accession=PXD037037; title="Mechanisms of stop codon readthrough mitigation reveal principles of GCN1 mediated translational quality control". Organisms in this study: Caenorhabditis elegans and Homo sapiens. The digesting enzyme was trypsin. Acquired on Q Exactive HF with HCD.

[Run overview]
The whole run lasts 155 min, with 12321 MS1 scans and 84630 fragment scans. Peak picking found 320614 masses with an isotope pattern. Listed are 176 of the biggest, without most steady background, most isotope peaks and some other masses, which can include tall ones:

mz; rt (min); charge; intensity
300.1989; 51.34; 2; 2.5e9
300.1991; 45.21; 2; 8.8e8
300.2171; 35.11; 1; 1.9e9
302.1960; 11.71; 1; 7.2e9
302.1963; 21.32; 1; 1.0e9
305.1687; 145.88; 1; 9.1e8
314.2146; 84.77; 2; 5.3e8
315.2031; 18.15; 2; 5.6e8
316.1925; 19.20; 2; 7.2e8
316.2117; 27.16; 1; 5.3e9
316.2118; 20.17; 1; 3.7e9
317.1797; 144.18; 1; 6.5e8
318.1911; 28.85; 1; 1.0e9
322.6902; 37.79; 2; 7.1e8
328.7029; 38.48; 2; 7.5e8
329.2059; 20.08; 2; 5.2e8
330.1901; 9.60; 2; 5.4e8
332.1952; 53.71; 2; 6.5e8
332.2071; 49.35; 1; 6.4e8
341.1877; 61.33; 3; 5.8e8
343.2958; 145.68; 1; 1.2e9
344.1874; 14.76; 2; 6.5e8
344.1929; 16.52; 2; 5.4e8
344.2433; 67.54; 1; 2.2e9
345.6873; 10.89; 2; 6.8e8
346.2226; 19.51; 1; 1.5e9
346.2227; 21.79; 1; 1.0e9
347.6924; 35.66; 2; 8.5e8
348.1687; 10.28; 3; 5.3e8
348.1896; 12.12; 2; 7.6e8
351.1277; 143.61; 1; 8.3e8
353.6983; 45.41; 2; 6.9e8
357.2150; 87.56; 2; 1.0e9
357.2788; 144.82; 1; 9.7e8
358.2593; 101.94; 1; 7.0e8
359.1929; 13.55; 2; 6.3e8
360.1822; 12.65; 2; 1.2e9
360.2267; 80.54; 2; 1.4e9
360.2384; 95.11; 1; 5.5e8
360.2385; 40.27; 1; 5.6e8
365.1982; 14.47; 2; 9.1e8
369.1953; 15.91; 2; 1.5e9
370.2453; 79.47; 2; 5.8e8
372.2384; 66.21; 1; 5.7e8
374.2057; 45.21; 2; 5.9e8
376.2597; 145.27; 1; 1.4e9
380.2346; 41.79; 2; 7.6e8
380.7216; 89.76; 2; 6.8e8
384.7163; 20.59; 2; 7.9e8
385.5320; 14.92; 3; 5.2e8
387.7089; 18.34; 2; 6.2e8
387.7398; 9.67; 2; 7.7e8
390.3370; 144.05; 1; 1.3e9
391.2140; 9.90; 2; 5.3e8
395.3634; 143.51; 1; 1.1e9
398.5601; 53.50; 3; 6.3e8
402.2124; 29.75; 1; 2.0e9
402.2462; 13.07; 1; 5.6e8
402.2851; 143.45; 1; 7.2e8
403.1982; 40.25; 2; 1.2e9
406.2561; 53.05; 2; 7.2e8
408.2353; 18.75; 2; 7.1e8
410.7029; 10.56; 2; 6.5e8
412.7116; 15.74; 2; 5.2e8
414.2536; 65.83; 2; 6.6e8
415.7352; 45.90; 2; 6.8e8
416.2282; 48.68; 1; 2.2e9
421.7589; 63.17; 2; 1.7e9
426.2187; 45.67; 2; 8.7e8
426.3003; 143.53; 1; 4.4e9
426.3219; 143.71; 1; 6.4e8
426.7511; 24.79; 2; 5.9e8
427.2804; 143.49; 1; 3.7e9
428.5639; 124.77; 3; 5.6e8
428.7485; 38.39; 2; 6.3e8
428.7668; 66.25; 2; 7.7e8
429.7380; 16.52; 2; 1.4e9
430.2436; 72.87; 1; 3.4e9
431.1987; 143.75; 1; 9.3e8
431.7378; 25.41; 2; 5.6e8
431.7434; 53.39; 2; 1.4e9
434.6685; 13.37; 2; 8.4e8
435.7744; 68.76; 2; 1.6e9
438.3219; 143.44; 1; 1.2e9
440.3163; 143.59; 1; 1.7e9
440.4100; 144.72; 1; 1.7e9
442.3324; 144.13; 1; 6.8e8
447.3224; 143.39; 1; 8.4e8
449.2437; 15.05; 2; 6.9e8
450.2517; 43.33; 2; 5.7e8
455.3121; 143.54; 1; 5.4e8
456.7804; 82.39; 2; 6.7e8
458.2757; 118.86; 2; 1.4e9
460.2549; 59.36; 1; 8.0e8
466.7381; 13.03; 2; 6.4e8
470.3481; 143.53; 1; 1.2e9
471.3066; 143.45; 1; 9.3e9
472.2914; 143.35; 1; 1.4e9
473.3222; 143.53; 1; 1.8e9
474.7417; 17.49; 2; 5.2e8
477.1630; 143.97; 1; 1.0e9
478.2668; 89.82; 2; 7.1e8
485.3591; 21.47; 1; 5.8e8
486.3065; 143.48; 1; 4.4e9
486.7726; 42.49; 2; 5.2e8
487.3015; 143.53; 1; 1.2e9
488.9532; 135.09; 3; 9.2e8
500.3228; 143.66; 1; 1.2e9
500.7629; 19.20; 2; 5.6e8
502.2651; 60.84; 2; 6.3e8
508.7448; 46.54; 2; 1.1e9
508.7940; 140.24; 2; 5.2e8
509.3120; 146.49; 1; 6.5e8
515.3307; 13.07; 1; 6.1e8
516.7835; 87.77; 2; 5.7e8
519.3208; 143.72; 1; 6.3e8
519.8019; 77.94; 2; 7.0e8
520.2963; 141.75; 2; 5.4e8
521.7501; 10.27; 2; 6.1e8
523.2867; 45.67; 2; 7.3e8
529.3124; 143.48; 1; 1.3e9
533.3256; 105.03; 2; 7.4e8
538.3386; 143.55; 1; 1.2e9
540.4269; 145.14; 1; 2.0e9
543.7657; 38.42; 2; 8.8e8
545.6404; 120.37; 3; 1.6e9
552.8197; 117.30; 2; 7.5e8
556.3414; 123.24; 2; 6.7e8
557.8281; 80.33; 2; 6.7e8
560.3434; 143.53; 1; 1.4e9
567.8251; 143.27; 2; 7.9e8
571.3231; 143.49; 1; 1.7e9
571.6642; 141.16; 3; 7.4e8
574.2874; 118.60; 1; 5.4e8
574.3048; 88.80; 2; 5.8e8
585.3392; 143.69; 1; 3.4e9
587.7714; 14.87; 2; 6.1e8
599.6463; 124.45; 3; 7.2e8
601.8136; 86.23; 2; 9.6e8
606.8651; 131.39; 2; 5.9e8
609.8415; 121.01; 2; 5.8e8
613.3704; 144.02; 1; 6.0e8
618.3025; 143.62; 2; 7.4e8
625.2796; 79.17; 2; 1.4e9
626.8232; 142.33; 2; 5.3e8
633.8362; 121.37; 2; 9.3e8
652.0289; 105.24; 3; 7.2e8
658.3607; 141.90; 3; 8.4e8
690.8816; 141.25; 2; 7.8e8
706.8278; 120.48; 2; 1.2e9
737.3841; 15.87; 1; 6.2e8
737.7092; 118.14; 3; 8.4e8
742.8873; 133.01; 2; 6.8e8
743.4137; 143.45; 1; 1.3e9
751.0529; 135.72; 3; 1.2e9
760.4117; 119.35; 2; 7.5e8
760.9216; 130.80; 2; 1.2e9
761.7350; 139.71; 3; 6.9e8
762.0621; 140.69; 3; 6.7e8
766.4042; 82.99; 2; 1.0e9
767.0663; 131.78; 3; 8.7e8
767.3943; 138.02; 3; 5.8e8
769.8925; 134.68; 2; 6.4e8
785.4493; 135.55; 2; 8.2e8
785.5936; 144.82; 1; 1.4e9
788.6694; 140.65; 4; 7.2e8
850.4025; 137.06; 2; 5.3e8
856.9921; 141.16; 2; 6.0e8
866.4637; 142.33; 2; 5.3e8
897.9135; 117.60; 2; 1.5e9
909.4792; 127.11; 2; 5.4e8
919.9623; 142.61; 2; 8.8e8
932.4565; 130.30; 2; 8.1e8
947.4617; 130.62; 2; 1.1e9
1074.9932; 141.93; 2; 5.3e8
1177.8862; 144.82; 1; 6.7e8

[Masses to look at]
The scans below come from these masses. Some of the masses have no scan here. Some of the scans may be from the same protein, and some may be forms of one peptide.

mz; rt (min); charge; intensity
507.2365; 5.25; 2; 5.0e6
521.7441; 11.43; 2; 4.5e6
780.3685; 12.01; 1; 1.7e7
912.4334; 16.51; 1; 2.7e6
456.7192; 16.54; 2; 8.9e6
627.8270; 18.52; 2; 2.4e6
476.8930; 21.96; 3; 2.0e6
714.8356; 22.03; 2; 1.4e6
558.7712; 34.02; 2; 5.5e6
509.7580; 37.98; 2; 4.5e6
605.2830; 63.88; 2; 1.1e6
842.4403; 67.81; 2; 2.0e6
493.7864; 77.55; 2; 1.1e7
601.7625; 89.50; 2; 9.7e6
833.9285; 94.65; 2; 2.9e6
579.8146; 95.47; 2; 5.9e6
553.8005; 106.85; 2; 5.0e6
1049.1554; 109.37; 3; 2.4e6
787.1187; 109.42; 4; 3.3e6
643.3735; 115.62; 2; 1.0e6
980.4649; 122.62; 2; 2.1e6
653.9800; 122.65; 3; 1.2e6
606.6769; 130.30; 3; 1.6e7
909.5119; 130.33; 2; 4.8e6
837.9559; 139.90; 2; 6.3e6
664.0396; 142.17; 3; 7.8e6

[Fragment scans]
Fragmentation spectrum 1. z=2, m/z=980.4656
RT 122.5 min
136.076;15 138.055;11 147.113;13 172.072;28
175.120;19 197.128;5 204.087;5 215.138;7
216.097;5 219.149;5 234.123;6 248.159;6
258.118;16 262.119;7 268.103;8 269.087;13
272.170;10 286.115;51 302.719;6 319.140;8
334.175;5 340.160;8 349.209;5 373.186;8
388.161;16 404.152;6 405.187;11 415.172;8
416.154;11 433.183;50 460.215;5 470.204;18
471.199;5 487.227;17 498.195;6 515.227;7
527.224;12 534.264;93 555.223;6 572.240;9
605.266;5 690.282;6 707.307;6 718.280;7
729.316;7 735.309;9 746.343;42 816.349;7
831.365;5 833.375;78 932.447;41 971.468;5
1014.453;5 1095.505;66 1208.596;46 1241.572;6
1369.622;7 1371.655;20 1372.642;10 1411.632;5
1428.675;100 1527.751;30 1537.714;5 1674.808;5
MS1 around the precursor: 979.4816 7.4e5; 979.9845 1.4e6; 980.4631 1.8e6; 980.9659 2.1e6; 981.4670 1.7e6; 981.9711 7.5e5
Annotation: 136.076 (immonium Y) | 172.072 (b2) | 175.120 (y1) | 216.097 (NT internal) | 234.123 (NF-28 internal) | 258.118 (a3) | 262.119 (NF internal) | 268.103 (b3-18) | 269.087 (b3-17) | 286.115 (b3) | 319.140 (GNF internal) | 334.175 (GYL internal) | 405.187 (a4) | 415.172 (b4-18) | 416.154 (b4-17) | 433.183 (b4) | 460.215 (y4-17) | 515.227 (b5-17) | 534.264 (y5) | 729.316 (y7-17) | 735.309 (b7-17) | 746.343 (y7) | 816.349 (y8-17) | 833.375 (y8) | 932.447 (y9) | 1095.505 (y10) | 1208.596 (y11) | 1371.655 (y12) | 1428.675 (y13) | 1527.751 (y14) | 1674.808 (y15)
Top hit: NGNFVGYLYVSPDGNTSR
Reliability: high

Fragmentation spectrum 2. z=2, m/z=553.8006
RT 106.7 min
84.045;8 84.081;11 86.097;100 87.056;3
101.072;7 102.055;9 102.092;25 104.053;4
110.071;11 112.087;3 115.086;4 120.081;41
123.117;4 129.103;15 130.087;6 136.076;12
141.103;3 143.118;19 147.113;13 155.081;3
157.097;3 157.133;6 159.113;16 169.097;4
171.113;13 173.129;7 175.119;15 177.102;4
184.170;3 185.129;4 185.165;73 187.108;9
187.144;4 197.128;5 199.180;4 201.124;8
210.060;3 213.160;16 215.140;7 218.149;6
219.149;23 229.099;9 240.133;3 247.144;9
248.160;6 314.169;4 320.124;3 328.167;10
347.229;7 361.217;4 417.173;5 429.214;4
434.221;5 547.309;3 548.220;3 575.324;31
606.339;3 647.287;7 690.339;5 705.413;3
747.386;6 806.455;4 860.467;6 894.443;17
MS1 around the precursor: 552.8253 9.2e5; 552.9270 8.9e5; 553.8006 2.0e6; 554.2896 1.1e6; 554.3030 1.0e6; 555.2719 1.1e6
Annotation: 84.081 (immonium K-17) | 86.097 (immonium L/I) | 104.053 (immonium M) | 120.081 (immonium F) | 129.103 (y1-18) | 130.087 (y1-17) | 143.118 (IG-28 internal) | 147.113 (y1) | 171.113 (IG internal) | 173.129 (VT-28 internal) | 185.165 (a2) | 201.124 (VT internal) | 213.160 (b2) | 229.099 (PM internal) | 248.160 (y2) | 320.124 (GFD internal) | 328.167 (PMV internal) | 347.229 (y3) | 429.214 (PMVT internal) | 575.324 (y5) | 894.443 (y8)
Top hit: VIGFDPMVTK
Reliability: high

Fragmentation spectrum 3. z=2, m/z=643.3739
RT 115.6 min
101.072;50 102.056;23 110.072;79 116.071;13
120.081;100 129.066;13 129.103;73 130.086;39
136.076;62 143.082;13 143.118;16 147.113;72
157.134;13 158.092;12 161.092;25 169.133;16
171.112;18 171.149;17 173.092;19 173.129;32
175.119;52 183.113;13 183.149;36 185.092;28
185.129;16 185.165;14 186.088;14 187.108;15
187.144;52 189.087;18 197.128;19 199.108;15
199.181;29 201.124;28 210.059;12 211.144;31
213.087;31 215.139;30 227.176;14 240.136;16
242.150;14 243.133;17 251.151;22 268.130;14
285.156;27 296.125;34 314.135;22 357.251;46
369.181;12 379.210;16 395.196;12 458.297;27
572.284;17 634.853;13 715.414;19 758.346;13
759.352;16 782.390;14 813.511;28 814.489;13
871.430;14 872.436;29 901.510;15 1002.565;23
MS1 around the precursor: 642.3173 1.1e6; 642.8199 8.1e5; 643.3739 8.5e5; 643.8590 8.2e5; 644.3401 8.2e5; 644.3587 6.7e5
Annotation: 102.056 (immonium E) | 129.103 (y1-18) | 130.086 (y1-17) | 147.113 (y1) | 161.092 (a2) | 189.087 (b2) | 357.251 (y3) | 458.297 (y4) | 634.853 (prec-17^2) | 813.511 (y7)
Top hit: TSNGIELITPIK
Reliability: fairly high
Probably co-isolated: DPTVIADFSYR, 2+, precursor 642.32. Ions: 175.119 (y1) | 213.087 (b2) | 314.135 (b3) | 572.284 (y4) | 758.346 (y6) | 871.430 (y7)

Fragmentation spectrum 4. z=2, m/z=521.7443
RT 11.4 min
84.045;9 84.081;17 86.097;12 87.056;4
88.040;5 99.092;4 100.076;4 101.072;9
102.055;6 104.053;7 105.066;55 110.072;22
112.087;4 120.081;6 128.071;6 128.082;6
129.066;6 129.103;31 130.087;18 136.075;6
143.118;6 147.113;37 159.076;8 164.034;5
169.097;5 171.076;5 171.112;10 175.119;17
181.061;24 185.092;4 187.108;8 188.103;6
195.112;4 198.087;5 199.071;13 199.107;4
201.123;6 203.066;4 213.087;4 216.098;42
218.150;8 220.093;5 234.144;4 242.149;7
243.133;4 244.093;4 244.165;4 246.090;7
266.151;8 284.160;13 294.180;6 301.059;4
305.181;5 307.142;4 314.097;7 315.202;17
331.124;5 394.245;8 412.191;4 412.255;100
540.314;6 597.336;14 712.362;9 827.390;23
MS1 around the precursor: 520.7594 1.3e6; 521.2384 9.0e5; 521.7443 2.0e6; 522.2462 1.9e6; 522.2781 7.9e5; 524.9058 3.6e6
Annotation: 84.045 (immonium Q-17) | 84.081 (immonium K-17) | 88.040 (immonium D) | 101.072 (immonium Q) | 129.066 (GA internal) | 129.103 (y1-18) | 130.087 (y1-17) | 147.113 (y1) | 169.097 (AP internal) | 188.103 (a2) | 195.112 (PP internal) | 198.087 (b2-18) | 199.071 (b2-17) | 201.123 (y2-17) | 216.098 (b2) | 218.150 (y2) | 242.149 (y5^2) | 244.093 (QD internal) | 266.151 (APP internal) | 314.097 (b3-17) | 315.202 (y3) | 331.124 (b3) | 394.245 (y4-18) | 412.255 (y4) | 540.314 (y6) | 597.336 (y7) | 712.362 (y8) | 827.390 (y9)
Top hit: SQDDGGAPPAK
Reliability: high

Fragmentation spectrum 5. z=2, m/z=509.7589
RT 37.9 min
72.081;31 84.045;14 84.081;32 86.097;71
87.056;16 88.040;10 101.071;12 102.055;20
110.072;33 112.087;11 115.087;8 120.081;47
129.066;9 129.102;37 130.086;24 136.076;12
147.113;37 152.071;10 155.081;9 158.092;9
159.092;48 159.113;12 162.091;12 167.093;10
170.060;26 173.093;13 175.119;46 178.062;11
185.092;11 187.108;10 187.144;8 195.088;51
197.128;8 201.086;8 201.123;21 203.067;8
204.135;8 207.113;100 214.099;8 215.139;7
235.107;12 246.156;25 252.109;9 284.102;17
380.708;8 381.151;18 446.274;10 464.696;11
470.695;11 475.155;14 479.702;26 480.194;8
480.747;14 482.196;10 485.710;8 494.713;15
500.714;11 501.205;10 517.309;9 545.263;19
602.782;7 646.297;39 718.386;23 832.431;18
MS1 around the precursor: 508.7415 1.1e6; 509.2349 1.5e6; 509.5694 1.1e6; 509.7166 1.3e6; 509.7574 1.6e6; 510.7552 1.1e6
Annotation: 86.097 (immonium L/I) | 87.056 (immonium N) | 112.087 (immonium R-17) | 158.092 (y1-17) | 159.092 (immonium W) | 175.119 (y1) | 284.102 (b2-17) | 446.274 (y4) | 517.309 (y5) | 718.386 (y7) | 832.431 (y8)
Top hit: WNSNAGTIR
Reliability: high

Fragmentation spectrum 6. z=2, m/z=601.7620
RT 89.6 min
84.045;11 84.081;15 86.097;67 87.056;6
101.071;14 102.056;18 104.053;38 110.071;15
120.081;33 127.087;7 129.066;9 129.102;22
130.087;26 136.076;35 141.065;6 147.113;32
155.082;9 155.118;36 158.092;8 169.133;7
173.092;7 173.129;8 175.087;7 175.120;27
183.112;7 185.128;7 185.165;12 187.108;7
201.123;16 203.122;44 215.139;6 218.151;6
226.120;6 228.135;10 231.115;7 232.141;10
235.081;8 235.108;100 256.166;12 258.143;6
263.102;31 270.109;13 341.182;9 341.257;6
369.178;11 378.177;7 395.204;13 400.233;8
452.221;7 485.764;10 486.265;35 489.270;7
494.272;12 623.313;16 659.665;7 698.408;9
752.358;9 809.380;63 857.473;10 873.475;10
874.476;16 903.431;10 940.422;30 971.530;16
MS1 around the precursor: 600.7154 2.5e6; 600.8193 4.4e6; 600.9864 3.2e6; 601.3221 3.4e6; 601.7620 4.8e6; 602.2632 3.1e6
Annotation: 84.045 (immonium E-18) | 102.056 (immonium E) | 104.053 (immonium M) | 120.081 (immonium F) | 136.076 (immonium Y) | 158.092 (y1-17) | 175.120 (y1) | 232.141 (y2) | 235.108 (a2) | 263.102 (b2) | 378.177 (y3-17) | 395.204 (y3) | 494.272 (y4) | 623.313 (y5) | 752.358 (y6) | 809.380 (y7) | 940.422 (y8)
Top hit: DFMGEEVYGR
Reliability: high

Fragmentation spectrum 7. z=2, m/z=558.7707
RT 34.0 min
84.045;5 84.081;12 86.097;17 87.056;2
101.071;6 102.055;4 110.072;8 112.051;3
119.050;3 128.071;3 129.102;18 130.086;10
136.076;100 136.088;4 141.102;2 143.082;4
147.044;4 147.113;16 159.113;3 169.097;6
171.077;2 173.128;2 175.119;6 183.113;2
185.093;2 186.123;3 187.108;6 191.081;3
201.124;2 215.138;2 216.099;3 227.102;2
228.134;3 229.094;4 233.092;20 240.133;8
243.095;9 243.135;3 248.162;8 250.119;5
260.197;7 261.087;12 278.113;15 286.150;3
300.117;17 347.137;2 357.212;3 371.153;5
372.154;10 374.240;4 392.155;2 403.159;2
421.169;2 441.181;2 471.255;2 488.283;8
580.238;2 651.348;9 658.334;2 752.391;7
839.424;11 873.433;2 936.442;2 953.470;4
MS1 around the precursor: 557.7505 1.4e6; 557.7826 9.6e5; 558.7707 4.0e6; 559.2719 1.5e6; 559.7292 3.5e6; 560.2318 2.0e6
Annotation: 84.081 (immonium K-17) | 86.097 (immonium L/I) | 87.056 (immonium N) | 129.102 (y1-18) | 130.086 (y1-17) | 136.076 (immonium Y) | 147.113 (y1) | 228.134 (NL internal) | 229.094 (NN internal) | 250.119 (a2) | 260.197 (y2) | 261.087 (b2-17) | 278.113 (b2) | 347.137 (b3-18) | 357.212 (y3-17) | 374.240 (y3) | 392.155 (YNN internal) | 471.255 (y4-17) | 488.283 (y4) | 651.348 (y5) | 752.391 (y6) | 839.424 (y7) | 936.442 (y8-17) | 953.470 (y8)
Top hit: YNSTYNNLK
Reliability: high

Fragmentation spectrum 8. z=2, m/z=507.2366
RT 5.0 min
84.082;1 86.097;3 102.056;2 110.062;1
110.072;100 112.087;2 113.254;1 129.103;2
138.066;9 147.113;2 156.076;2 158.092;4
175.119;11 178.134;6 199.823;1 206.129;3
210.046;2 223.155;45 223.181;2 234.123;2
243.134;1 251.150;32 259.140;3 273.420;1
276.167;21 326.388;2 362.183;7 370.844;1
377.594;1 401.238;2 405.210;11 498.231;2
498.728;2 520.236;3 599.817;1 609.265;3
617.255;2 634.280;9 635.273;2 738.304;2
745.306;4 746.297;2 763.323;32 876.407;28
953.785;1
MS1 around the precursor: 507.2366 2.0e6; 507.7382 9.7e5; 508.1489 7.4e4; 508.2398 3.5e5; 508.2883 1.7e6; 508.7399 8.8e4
Annotation: 86.097 (immonium L/I) | 102.056 (immonium E) | 110.072 (immonium H) | 112.087 (immonium R-17) | 158.092 (y1-17) | 175.119 (y1) | 223.155 (a2) | 243.134 (LE internal) | 251.150 (b2) | 259.140 (y2-17) | 276.167 (y2) | 362.183 (b3-18) | 405.210 (y3) | 498.231 (prec-18^2) | 498.728 (prec-17^2) | 520.236 (y4) | 609.265 (b5) | 617.255 (y5-17) | 634.280 (y5) | 738.304 (b6) | 745.306 (y6-18) | 746.297 (y6-17) | 763.323 (y6) | 876.407 (y7)
Top hit: HLENDETR
Reliability: high

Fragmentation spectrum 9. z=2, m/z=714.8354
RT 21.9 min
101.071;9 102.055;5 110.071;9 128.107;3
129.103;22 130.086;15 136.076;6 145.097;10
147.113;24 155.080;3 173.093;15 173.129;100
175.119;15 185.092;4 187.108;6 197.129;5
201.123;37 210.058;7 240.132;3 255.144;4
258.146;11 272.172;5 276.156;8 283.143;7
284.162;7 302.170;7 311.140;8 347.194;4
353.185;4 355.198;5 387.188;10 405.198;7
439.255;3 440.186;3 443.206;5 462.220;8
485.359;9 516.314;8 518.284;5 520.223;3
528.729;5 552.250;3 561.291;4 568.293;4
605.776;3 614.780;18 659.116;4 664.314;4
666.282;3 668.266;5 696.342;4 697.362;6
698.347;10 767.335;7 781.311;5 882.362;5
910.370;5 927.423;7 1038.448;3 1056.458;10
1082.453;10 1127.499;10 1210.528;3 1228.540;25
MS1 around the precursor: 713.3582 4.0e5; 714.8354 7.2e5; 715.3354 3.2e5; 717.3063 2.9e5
Annotation: 102.055 (immonium E) | 110.071 (immonium H) | 129.103 (y1-18) | 130.086 (y1-17) | 145.097 (TA-28 internal) | 147.113 (y1) | 155.080 (TA-18 internal) | 173.093 (TA internal) | 173.129 (a2) | 201.123 (b2) | 258.146 (y2-18) | 276.156 (y2) | 284.162 (b3-18) | 302.170 (b3) | 347.194 (y3) | 355.198 (b4-18) | 462.220 (y4) | 520.223 (y9-17^2) | 528.729 (y9^2) | 561.291 (y5) | 605.776 (y11-18^2) | 614.780 (y11^2) | 664.314 (y12^2) | 698.347 (y6) | 927.423 (y8) | 1038.448 (y9-18) | 1056.458 (y9) | 1127.499 (y10) | 1210.528 (y11-18) | 1228.540 (y11)
Top hit: TVTAENDHVDAEK
Reliability: high

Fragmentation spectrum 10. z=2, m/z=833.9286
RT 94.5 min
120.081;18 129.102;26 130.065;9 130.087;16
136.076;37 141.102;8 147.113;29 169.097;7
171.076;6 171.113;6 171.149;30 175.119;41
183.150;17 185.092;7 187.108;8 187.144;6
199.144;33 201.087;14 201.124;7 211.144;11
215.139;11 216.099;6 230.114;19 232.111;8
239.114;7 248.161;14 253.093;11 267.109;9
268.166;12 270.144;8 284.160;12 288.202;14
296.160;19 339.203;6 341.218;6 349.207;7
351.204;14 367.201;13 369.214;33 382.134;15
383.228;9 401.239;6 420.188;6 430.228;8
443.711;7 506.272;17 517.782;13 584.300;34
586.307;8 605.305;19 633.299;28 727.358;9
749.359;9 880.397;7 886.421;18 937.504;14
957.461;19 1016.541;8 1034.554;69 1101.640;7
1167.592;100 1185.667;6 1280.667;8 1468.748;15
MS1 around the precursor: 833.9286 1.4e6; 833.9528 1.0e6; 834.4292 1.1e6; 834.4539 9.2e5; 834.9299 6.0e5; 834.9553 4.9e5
Annotation: 129.102 (y1-18) | 130.087 (y1-17) | 136.076 (immonium Y) | 147.113 (y1) | 216.099 (AGS internal) | 248.161 (y2) | 268.166 (a3) | 296.160 (b3) | 339.203 (a4) | 349.207 (y3) | 367.201 (b4) | 506.272 (b10^2) | 517.782 (y10^2) | 586.307 (y11^2) | 605.305 (a6) | 633.299 (b6) | 727.358 (y7) | 937.504 (y9) | 1016.541 (y10-18) | 1034.554 (y10)
Top hit: (-17.03)-QALAEHPPLAGSYTTK
Reliability: high

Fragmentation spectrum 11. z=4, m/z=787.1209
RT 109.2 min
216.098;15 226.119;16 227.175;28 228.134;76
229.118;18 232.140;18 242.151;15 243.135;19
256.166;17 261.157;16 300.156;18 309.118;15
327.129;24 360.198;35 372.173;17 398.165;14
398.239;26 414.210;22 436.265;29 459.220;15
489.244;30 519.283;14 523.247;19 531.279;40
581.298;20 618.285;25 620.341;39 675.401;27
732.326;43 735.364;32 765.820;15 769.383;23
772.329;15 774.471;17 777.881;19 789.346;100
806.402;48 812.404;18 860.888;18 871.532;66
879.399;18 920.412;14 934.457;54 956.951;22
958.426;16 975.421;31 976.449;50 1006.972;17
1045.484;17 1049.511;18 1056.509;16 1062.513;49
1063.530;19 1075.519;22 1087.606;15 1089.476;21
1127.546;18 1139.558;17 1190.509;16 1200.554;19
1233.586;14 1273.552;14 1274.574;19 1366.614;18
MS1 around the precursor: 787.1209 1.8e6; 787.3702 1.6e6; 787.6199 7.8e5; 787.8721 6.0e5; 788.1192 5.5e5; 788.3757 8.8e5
Annotation: 228.134 (b2) | 414.210 (b3) | 459.220 (y8-17^2) | 519.283 (y4) | 523.247 (y9-17^2) | 581.298 (y10^2) | 620.341 (y5) | 735.364 (y6) | 806.402 (y7) | 934.457 (y8) | 956.951 (y16^2) | 958.426 (b8-18) | 976.449 (b8) | 1045.484 (y9-17) | 1062.513 (y9) | 1200.554 (y20^2) | 1366.614 (y23^2)
Top hit: NIWANFTEEQHQEEVEVQQADTSERK
Reliability: fairly high

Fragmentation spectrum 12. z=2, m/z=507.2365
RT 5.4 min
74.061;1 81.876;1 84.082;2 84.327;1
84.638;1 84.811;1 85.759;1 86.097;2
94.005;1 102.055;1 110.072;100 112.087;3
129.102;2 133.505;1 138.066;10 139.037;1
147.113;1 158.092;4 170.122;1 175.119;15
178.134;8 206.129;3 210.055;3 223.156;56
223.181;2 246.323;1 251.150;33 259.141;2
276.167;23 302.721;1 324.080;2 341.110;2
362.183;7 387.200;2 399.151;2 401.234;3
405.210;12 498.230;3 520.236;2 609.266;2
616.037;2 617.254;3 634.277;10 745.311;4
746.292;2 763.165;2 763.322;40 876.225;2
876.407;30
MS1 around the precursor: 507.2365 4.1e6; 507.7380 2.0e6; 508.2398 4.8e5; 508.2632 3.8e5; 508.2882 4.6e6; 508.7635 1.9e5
The same precursor as scan 8 and at about the same time. Shared peaks include that scan's b5, y1, y2, y3, y4, y5, y6 and y7.
Annotation: 74.061 (immonium T) | 86.097 (immonium L/I) | 102.055 (immonium E) | 110.072 (immonium H) | 112.087 (immonium R-17) | 158.092 (y1-17) | 175.119 (y1) | 223.156 (a2) | 251.150 (b2) | 259.141 (y2-17) | 276.167 (y2) | 362.183 (b3-18) | 387.200 (y3-18) | 405.210 (y3) | 498.230 (prec-18^2) | 520.236 (y4) | 609.266 (b5) | 617.254 (y5-17) | 634.277 (y5) | 745.311 (y6-18) | 746.292 (y6-17) | 763.322 (y6) | 876.407 (y7)
Top hit: HLENDETR
Reliability: high

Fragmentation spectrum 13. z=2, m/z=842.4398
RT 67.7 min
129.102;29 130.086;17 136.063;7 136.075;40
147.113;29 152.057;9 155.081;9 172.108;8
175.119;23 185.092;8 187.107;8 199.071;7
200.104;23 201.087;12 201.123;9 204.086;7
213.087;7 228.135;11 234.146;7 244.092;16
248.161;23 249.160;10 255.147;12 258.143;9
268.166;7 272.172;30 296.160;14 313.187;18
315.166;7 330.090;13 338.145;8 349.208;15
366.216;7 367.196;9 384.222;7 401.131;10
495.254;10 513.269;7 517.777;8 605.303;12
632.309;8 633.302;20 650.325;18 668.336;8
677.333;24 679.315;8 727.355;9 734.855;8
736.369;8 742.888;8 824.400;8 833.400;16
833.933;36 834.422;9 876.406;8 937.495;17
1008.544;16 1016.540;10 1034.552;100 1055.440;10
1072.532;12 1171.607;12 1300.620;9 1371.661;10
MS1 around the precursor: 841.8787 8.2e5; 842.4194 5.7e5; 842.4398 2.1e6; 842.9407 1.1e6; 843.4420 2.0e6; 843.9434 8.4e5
Compared with scan 10, the neutral mass is about 17.02 Da heavier. Shared peaks include scan 10's y1, y2, y3, y7, y9, y10 and y10^2. Moved by the same mass: scan 10's b3 to 313.187, b4 to 384.222, b6 to 650.325.
Annotation: 129.102 (y1-18) | 130.086 (y1-17) | 136.075 (immonium Y) | 147.113 (y1) | 172.108 (a2) | 200.104 (b2) | 201.087 (AE internal) | 248.161 (y2) | 296.160 (b3-17) | 313.187 (b3) | 338.145 (AEH internal) | 349.208 (y3) | 366.216 (b4-18) | 367.196 (b4-17) | 384.222 (b4) | 495.254 (b5-18) | 513.269 (b5) | 517.777 (y10^2) | 632.309 (b6-18) | 633.302 (b6-17) | 650.325 (b6) | 668.336 (b13^2) | 677.333 (y13-18^2) | 727.355 (y7) | 742.888 (y14^2) | 833.933 (prec-17^2) | 937.495 (y9) | 1016.540 (y10-18) | 1034.552 (y10) | 1171.607 (y11)
Top hit: QALAEHPPLAGSYTTK
Reliability: high

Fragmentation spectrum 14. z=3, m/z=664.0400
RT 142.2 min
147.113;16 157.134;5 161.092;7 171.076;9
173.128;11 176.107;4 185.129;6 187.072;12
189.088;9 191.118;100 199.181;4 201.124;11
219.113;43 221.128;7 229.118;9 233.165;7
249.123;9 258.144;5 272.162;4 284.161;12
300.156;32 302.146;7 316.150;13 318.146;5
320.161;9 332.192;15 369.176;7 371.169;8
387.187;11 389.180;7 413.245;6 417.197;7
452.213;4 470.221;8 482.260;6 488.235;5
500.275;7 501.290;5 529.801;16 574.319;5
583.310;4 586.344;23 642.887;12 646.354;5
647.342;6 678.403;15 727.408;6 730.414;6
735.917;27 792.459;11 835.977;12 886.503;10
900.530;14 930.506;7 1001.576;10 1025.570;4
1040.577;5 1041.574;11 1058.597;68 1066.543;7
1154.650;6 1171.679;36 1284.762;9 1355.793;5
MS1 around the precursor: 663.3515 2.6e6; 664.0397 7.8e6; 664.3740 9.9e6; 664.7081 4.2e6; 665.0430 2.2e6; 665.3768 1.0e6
Annotation: 147.113 (y1) | 157.134 (AL-28 internal) | 161.092 (TS-28 internal) | 171.076 (TS-18 internal) | 173.128 (SL-28 internal) | 185.129 (AL internal) | 187.072 (DA internal) | 189.088 (TS internal) | 191.118 (a2) | 201.124 (SL internal) | 219.113 (b2) | 221.128 (FT-28 internal) | 229.118 (LD internal) | 249.123 (FT internal) | 258.144 (y2-17) | 272.162 (LGT internal) | 300.156 (LDA internal) | 302.146 (b3-18) | 316.150 (SLD internal) | 320.161 (b3) | 332.192 (y3) | 387.187 (SLDA internal) | 389.180 (b4-18) | 417.197 (TSLD internal) | 501.290 (y9^2) | 529.801 (y10^2) | 574.319 (y5) | 586.344 (y11^2) | 642.887 (y12^2) | 678.403 (y13^2) | 727.408 (y14-17^2) | 730.414 (y6) | 735.917 (y14^2) | 792.459 (y15^2) | 835.977 (y16^2) | 886.503 (y17^2) | 900.530 (y8) | 1001.576 (y9) | 1040.577 (y10-18) | 1041.574 (y10-17) | 1058.597 (y10) | 1154.650 (y11-17) | 1171.679 (y11) | 1284.762 (y12) | 1355.793 (y13)
Top hit: AFTSLDALLGTGLRLEGQK
Reliability: high

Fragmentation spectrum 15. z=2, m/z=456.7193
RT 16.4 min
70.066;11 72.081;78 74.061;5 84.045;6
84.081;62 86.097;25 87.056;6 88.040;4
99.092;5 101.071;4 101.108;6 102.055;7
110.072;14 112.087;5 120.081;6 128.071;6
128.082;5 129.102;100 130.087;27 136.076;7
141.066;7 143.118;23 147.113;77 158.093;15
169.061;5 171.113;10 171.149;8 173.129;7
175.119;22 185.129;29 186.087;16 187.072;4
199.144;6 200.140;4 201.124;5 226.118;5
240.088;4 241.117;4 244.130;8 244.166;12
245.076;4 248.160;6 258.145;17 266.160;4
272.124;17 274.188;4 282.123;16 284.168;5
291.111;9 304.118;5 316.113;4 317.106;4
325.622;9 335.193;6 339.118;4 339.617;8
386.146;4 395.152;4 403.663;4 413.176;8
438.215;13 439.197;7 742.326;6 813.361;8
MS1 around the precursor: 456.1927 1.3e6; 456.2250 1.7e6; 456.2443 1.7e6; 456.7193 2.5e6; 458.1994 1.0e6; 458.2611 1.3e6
Annotation: 72.081 (immonium V) | 74.061 (immonium T) | 84.045 (immonium E-18) | 84.081 (immonium K-17) | 88.040 (immonium D) | 101.108 (immonium K) | 102.055 (immonium E) | 129.102 (y1-18) | 130.087 (y1-17) | 136.076 (immonium Y) | 143.118 (a2) | 147.113 (y1) | 171.113 (b2) | 241.117 (y4-17^2) | 248.160 (y2) | 258.145 (a3) | 316.113 (ADE internal) | 335.193 (y3) | 742.326 (y6) | 813.361 (y7)
Top hit: VADEYSTK
Reliability: high

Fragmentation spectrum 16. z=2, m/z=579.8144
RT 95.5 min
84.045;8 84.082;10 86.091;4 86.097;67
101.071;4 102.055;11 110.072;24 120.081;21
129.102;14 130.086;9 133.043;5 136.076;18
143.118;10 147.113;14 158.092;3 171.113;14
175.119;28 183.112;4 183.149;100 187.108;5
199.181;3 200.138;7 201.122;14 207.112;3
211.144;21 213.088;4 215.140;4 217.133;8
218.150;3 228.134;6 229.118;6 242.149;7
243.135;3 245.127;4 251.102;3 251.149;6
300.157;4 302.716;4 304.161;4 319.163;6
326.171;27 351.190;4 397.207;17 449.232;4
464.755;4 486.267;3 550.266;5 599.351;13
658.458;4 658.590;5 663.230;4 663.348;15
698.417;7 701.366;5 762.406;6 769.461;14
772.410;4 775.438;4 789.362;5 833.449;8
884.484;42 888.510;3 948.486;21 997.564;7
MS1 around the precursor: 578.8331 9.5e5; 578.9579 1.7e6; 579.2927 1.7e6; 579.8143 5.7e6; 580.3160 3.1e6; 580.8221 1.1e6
Annotation: 84.045 (immonium E-18) | 86.097 (immonium L/I) | 102.055 (immonium E) | 143.118 (AV-28 internal) | 158.092 (y1-17) | 171.113 (AV internal) | 175.119 (y1) | 183.149 (a2) | 201.122 (ID-28 internal) | 211.144 (b2) | 215.140 (IE-28 internal) | 229.118 (ID internal) | 243.135 (IE internal) | 300.157 (IDA internal) | 326.171 (b3) | 397.207 (b4) | 486.267 (y4-64) | 550.266 (y4) | 599.351 (y5-64) | 663.348 (y5) | 698.417 (y6-64) | 769.461 (y7-64) | 833.449 (y7) | 884.484 (y8-64) | 948.486 (y8) | 997.564 (y9-64)
Top hit: PIDAVIEM(+15.99)VR
Reliability: high

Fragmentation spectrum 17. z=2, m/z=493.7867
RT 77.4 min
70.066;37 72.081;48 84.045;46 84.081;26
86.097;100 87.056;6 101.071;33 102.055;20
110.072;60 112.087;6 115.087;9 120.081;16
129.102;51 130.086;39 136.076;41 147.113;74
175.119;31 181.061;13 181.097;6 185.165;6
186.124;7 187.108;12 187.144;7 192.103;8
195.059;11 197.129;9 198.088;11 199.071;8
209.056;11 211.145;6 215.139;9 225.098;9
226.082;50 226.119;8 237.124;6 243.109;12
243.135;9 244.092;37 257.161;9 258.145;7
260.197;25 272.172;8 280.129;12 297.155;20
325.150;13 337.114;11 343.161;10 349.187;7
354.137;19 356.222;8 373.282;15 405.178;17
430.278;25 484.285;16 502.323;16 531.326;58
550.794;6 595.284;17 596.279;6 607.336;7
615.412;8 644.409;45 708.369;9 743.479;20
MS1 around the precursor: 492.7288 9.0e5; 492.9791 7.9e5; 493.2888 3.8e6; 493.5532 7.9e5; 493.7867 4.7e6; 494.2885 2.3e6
Annotation: 72.081 (immonium V) | 84.045 (immonium E-18) | 86.097 (immonium L/I) | 87.056 (immonium N) | 102.055 (a1) | 112.087 (immonium R-17) | 175.119 (y1) | 226.082 (b2-18) | 244.092 (b2) | 257.161 (y2-17) | 258.145 (TGV internal) | 325.150 (b3-18) | 343.161 (b3) | 430.278 (y4) | 531.326 (y5) | 644.409 (y6) | 743.479 (y7)
Top hit: ENVLTGVVR
Reliability: high

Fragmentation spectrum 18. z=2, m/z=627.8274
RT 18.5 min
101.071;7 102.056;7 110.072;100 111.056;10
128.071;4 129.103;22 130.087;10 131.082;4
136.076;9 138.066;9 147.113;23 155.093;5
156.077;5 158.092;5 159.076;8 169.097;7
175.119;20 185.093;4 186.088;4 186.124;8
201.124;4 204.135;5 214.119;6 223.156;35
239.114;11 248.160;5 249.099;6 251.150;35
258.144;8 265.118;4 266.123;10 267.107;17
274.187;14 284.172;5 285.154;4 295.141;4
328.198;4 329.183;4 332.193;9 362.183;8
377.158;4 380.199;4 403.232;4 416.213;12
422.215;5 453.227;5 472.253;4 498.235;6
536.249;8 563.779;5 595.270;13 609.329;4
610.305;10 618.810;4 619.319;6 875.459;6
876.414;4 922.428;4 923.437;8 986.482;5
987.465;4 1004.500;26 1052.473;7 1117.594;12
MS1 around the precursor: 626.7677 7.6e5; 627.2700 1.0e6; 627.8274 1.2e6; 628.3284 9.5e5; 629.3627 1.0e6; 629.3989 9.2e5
Relative to scan 8, this peptide measures about 241.18 Da heavier. The peaks in common include that scan's b2. Moved by the same mass: scan 8's y5 to 875.459 (y7 here), y6 to 1004.500 (y8 here), y7 to 1117.594 (y9 here).
Annotation: 102.056 (immonium E) | 110.072 (immonium H) | 129.103 (y1-18) | 130.087 (y1-17) | 147.113 (y1) | 223.156 (a2) | 251.150 (b2) | 362.183 (b3-18) | 380.199 (b3) | 498.235 (b8^2) | 619.319 (prec-17^2) | 875.459 (y7) | 986.482 (y8-18) | 987.465 (y8-17) | 1004.500 (y8) | 1117.594 (y9)
Top hit: HLENDETRLK
Reliability: high

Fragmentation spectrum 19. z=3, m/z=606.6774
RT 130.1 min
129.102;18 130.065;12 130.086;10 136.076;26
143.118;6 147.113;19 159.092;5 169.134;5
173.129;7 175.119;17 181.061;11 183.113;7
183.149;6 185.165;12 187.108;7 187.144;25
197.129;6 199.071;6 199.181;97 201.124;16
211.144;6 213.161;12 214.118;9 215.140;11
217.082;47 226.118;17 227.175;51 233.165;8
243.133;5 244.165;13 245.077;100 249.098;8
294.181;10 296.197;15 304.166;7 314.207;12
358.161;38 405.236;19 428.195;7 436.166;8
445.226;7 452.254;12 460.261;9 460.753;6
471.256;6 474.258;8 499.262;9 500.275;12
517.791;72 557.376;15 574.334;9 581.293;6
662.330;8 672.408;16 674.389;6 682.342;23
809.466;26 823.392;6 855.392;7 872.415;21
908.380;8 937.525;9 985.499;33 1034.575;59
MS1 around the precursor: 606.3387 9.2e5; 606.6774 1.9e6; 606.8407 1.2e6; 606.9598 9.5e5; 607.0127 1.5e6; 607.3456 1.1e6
Annotation: 173.129 (VT-28 internal) | 175.119 (y1) | 183.113 (VT-18 internal) | 183.149 (LP-28 internal) | 185.165 (LV-28 internal) | 187.144 (TL-28 internal) | 197.129 (TL-18 internal) | 199.181 (LL-28 internal) | 201.124 (VT internal) | 211.144 (LP internal) | 213.161 (LV internal) | 215.140 (TL internal) | 217.082 (a2) | 226.118 (PQ internal) | 227.175 (LL internal) | 243.133 (EL internal) | 245.077 (b2) | 296.197 (LVT-18 internal) | 314.207 (LVT internal) | 358.161 (b3) | 405.236 (y7^2) | 460.261 (y8-18^2) | 460.753 (y8-17^2) | 517.791 (y9^2) | 557.376 (y5) | 574.334 (y10^2) | 672.408 (y6) | 674.389 (y12^2) | 809.466 (y7) | 937.525 (y8) | 1034.575 (y9)
Top hit: DELLVTLPQHDAVIVR
Reliability: high

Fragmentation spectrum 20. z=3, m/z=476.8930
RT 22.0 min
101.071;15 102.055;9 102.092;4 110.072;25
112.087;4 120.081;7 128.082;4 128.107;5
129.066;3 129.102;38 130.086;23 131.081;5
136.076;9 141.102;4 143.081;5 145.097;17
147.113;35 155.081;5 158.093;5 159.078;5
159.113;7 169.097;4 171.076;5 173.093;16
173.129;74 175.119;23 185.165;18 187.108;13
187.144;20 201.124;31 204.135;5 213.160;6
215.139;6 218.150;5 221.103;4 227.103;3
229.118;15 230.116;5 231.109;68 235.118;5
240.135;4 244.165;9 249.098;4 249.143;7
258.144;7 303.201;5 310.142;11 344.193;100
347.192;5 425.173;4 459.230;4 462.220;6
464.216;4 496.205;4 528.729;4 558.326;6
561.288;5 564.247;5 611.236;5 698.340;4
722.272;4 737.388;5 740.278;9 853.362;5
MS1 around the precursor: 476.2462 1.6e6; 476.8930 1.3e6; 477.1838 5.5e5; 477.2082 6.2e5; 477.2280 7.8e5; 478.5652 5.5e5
Same neutral mass as scan 9, at another charge and at about the same time. Recurring here: scan 9's b2, y1, y3, y4, y5, y6 and y9^2.
Annotation: 102.055 (immonium E) | 110.072 (immonium H) | 129.102 (y1-18) | 130.086 (y1-17) | 147.113 (y1) | 173.129 (a2) | 201.124 (b2) | 258.144 (y2-18) | 347.192 (y3) | 462.220 (y4) | 464.216 (y8^2) | 528.729 (y9^2) | 561.288 (y5) | 564.247 (y10^2) | 698.340 (y6)
Top hit: TVTAENDHVDAEK
Reliability: high

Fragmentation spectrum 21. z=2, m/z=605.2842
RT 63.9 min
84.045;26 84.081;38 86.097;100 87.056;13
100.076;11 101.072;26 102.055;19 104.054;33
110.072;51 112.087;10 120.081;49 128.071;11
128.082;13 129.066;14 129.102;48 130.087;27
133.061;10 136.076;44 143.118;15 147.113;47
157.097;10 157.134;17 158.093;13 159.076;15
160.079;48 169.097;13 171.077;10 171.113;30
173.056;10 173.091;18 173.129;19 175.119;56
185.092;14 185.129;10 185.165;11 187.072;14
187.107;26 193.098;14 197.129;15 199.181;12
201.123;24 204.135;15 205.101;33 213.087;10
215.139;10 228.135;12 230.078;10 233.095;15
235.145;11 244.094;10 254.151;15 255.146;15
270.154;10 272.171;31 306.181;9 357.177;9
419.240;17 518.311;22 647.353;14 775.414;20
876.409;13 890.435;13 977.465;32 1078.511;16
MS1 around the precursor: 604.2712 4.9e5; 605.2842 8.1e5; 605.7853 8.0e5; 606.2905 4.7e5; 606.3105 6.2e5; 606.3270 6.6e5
Annotation: 84.045 (immonium E-18) | 101.072 (immonium Q) | 102.055 (immonium E) | 104.054 (immonium M) | 112.087 (immonium R-17) | 120.081 (immonium F) | 158.093 (y1-17) | 175.119 (y1) | 205.101 (a2) | 233.095 (b2) | 255.146 (y2-17) | 272.171 (y2) | 357.177 (QEV internal) | 419.240 (y3) | 518.311 (y4) | 647.353 (y5) | 775.414 (y6) | 890.435 (y7) | 977.465 (y8) | 1078.511 (y9)
Top hit: MTSDQEVFPR
Reliability: high

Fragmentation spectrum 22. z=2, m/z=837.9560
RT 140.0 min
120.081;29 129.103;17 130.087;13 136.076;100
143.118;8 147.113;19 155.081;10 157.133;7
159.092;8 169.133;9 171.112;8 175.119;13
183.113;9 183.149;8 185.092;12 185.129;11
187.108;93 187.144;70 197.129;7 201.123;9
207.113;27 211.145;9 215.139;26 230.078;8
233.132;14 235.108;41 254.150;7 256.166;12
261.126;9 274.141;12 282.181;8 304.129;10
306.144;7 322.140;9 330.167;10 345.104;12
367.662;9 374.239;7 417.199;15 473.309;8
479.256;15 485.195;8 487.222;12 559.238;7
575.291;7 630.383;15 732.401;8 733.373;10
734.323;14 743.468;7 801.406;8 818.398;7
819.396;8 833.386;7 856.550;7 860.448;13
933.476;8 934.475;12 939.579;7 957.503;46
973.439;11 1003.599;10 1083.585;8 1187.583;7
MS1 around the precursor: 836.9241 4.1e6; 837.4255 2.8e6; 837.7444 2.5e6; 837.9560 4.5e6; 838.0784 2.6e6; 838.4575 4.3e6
Annotation: none made
Top hit: no reliable match
A peptide near this m/z would explain some peaks: M(+15.99)IDNPFVASYAVTEPGAGSDVAGVK, 3+, precursor 837.74. Ions: 147.113 (y1) | 261.126 (b2) | 374.239 (y4) | 473.309 (y5) | 734.323 (b6) | 833.386 (b7) | 860.448 (y10) | 957.503 (y11) | 1187.583 (y13)

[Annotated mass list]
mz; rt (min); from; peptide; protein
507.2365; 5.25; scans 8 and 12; HLENDETR; T24H10.1
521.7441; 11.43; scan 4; SQDDGGAPPAK; T24H10.1
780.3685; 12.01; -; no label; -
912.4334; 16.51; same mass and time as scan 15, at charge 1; VADEYSTK; tsn-1
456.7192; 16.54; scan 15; VADEYSTK; tsn-1
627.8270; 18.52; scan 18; HLENDETRLK; T24H10.1
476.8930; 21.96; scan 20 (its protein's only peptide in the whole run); TVTAENDHVDAEK; hcp-6 (rests on one peptide)
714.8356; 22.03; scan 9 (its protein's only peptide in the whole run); TVTAENDHVDAEK; hcp-6 (rests on one peptide)
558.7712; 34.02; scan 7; YNSTYNNLK; sucl-1
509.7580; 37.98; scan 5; WNSNAGTIR; tsn-1
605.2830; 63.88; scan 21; MTSDQEVFPR; snRNA-activating protein complex subunit 3 (O45656)
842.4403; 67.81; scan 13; QALAEHPPLAGSYTTK; tsn-1
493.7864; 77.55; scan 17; ENVLTGVVR; T24H10.1
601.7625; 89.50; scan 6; DFMGEEVYGR; phdh-1
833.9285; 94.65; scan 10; (-17.03)-QALAEHPPLAGSYTTK; tsn-1
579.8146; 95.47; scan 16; PIDAVIEM(+15.99)VR; tsn-1
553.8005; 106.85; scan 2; VIGFDPMVTK; phdh-1
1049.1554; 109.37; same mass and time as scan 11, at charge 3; NIWANFTEEQHQEEVEVQQADTSERK; tsn-1
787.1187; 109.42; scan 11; NIWANFTEEQHQEEVEVQQADTSERK; tsn-1
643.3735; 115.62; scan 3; TSNGIELITPIK; snRNA-activating protein complex subunit 3 (O45656)
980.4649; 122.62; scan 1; NGNFVGYLYVSPDGNTSR; tsn-1
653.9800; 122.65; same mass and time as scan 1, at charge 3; NGNFVGYLYVSPDGNTSR; tsn-1
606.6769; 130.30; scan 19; DELLVTLPQHDAVIVR; phdh-1
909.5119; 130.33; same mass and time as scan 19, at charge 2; DELLVTLPQHDAVIVR; phdh-1
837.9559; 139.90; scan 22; no label; -
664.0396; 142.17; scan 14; AFTSLDALLGTGLRLEGQK; pfn-3

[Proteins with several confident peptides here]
- Scans 1, 5, 10, 11, 13, 15 and 16: 6 peptides of Staphylococcal nuclease domain-containing protein 1 (tsn-1, Q19328). These scans cover residues 143-150, 166-174, 194-203, 605-622, 664-689 and 727-742 of its 914 residues.
- Scans 2, 6 and 19: 3 peptides of D-3-phosphoglycerate dehydrogenase (phdh-1, O17626). These scans cover residues 38-53, 137-146 and 171-180 of its 322 residues.
- Scans 3 and 21: 2 peptides of snRNA-activating protein complex subunit 3 (CELE_K04B12.2, O45656). These scans cover residues 192-201 and 284-295 of its 420 residues.
- Scans 4, 8, 12, 17 and 18: 4 peptides of Putative transcription elongation factor S-II (T24H10.1, P52652). These scans cover residues 87-97, 142-151 and 215-223 of its 308 residues.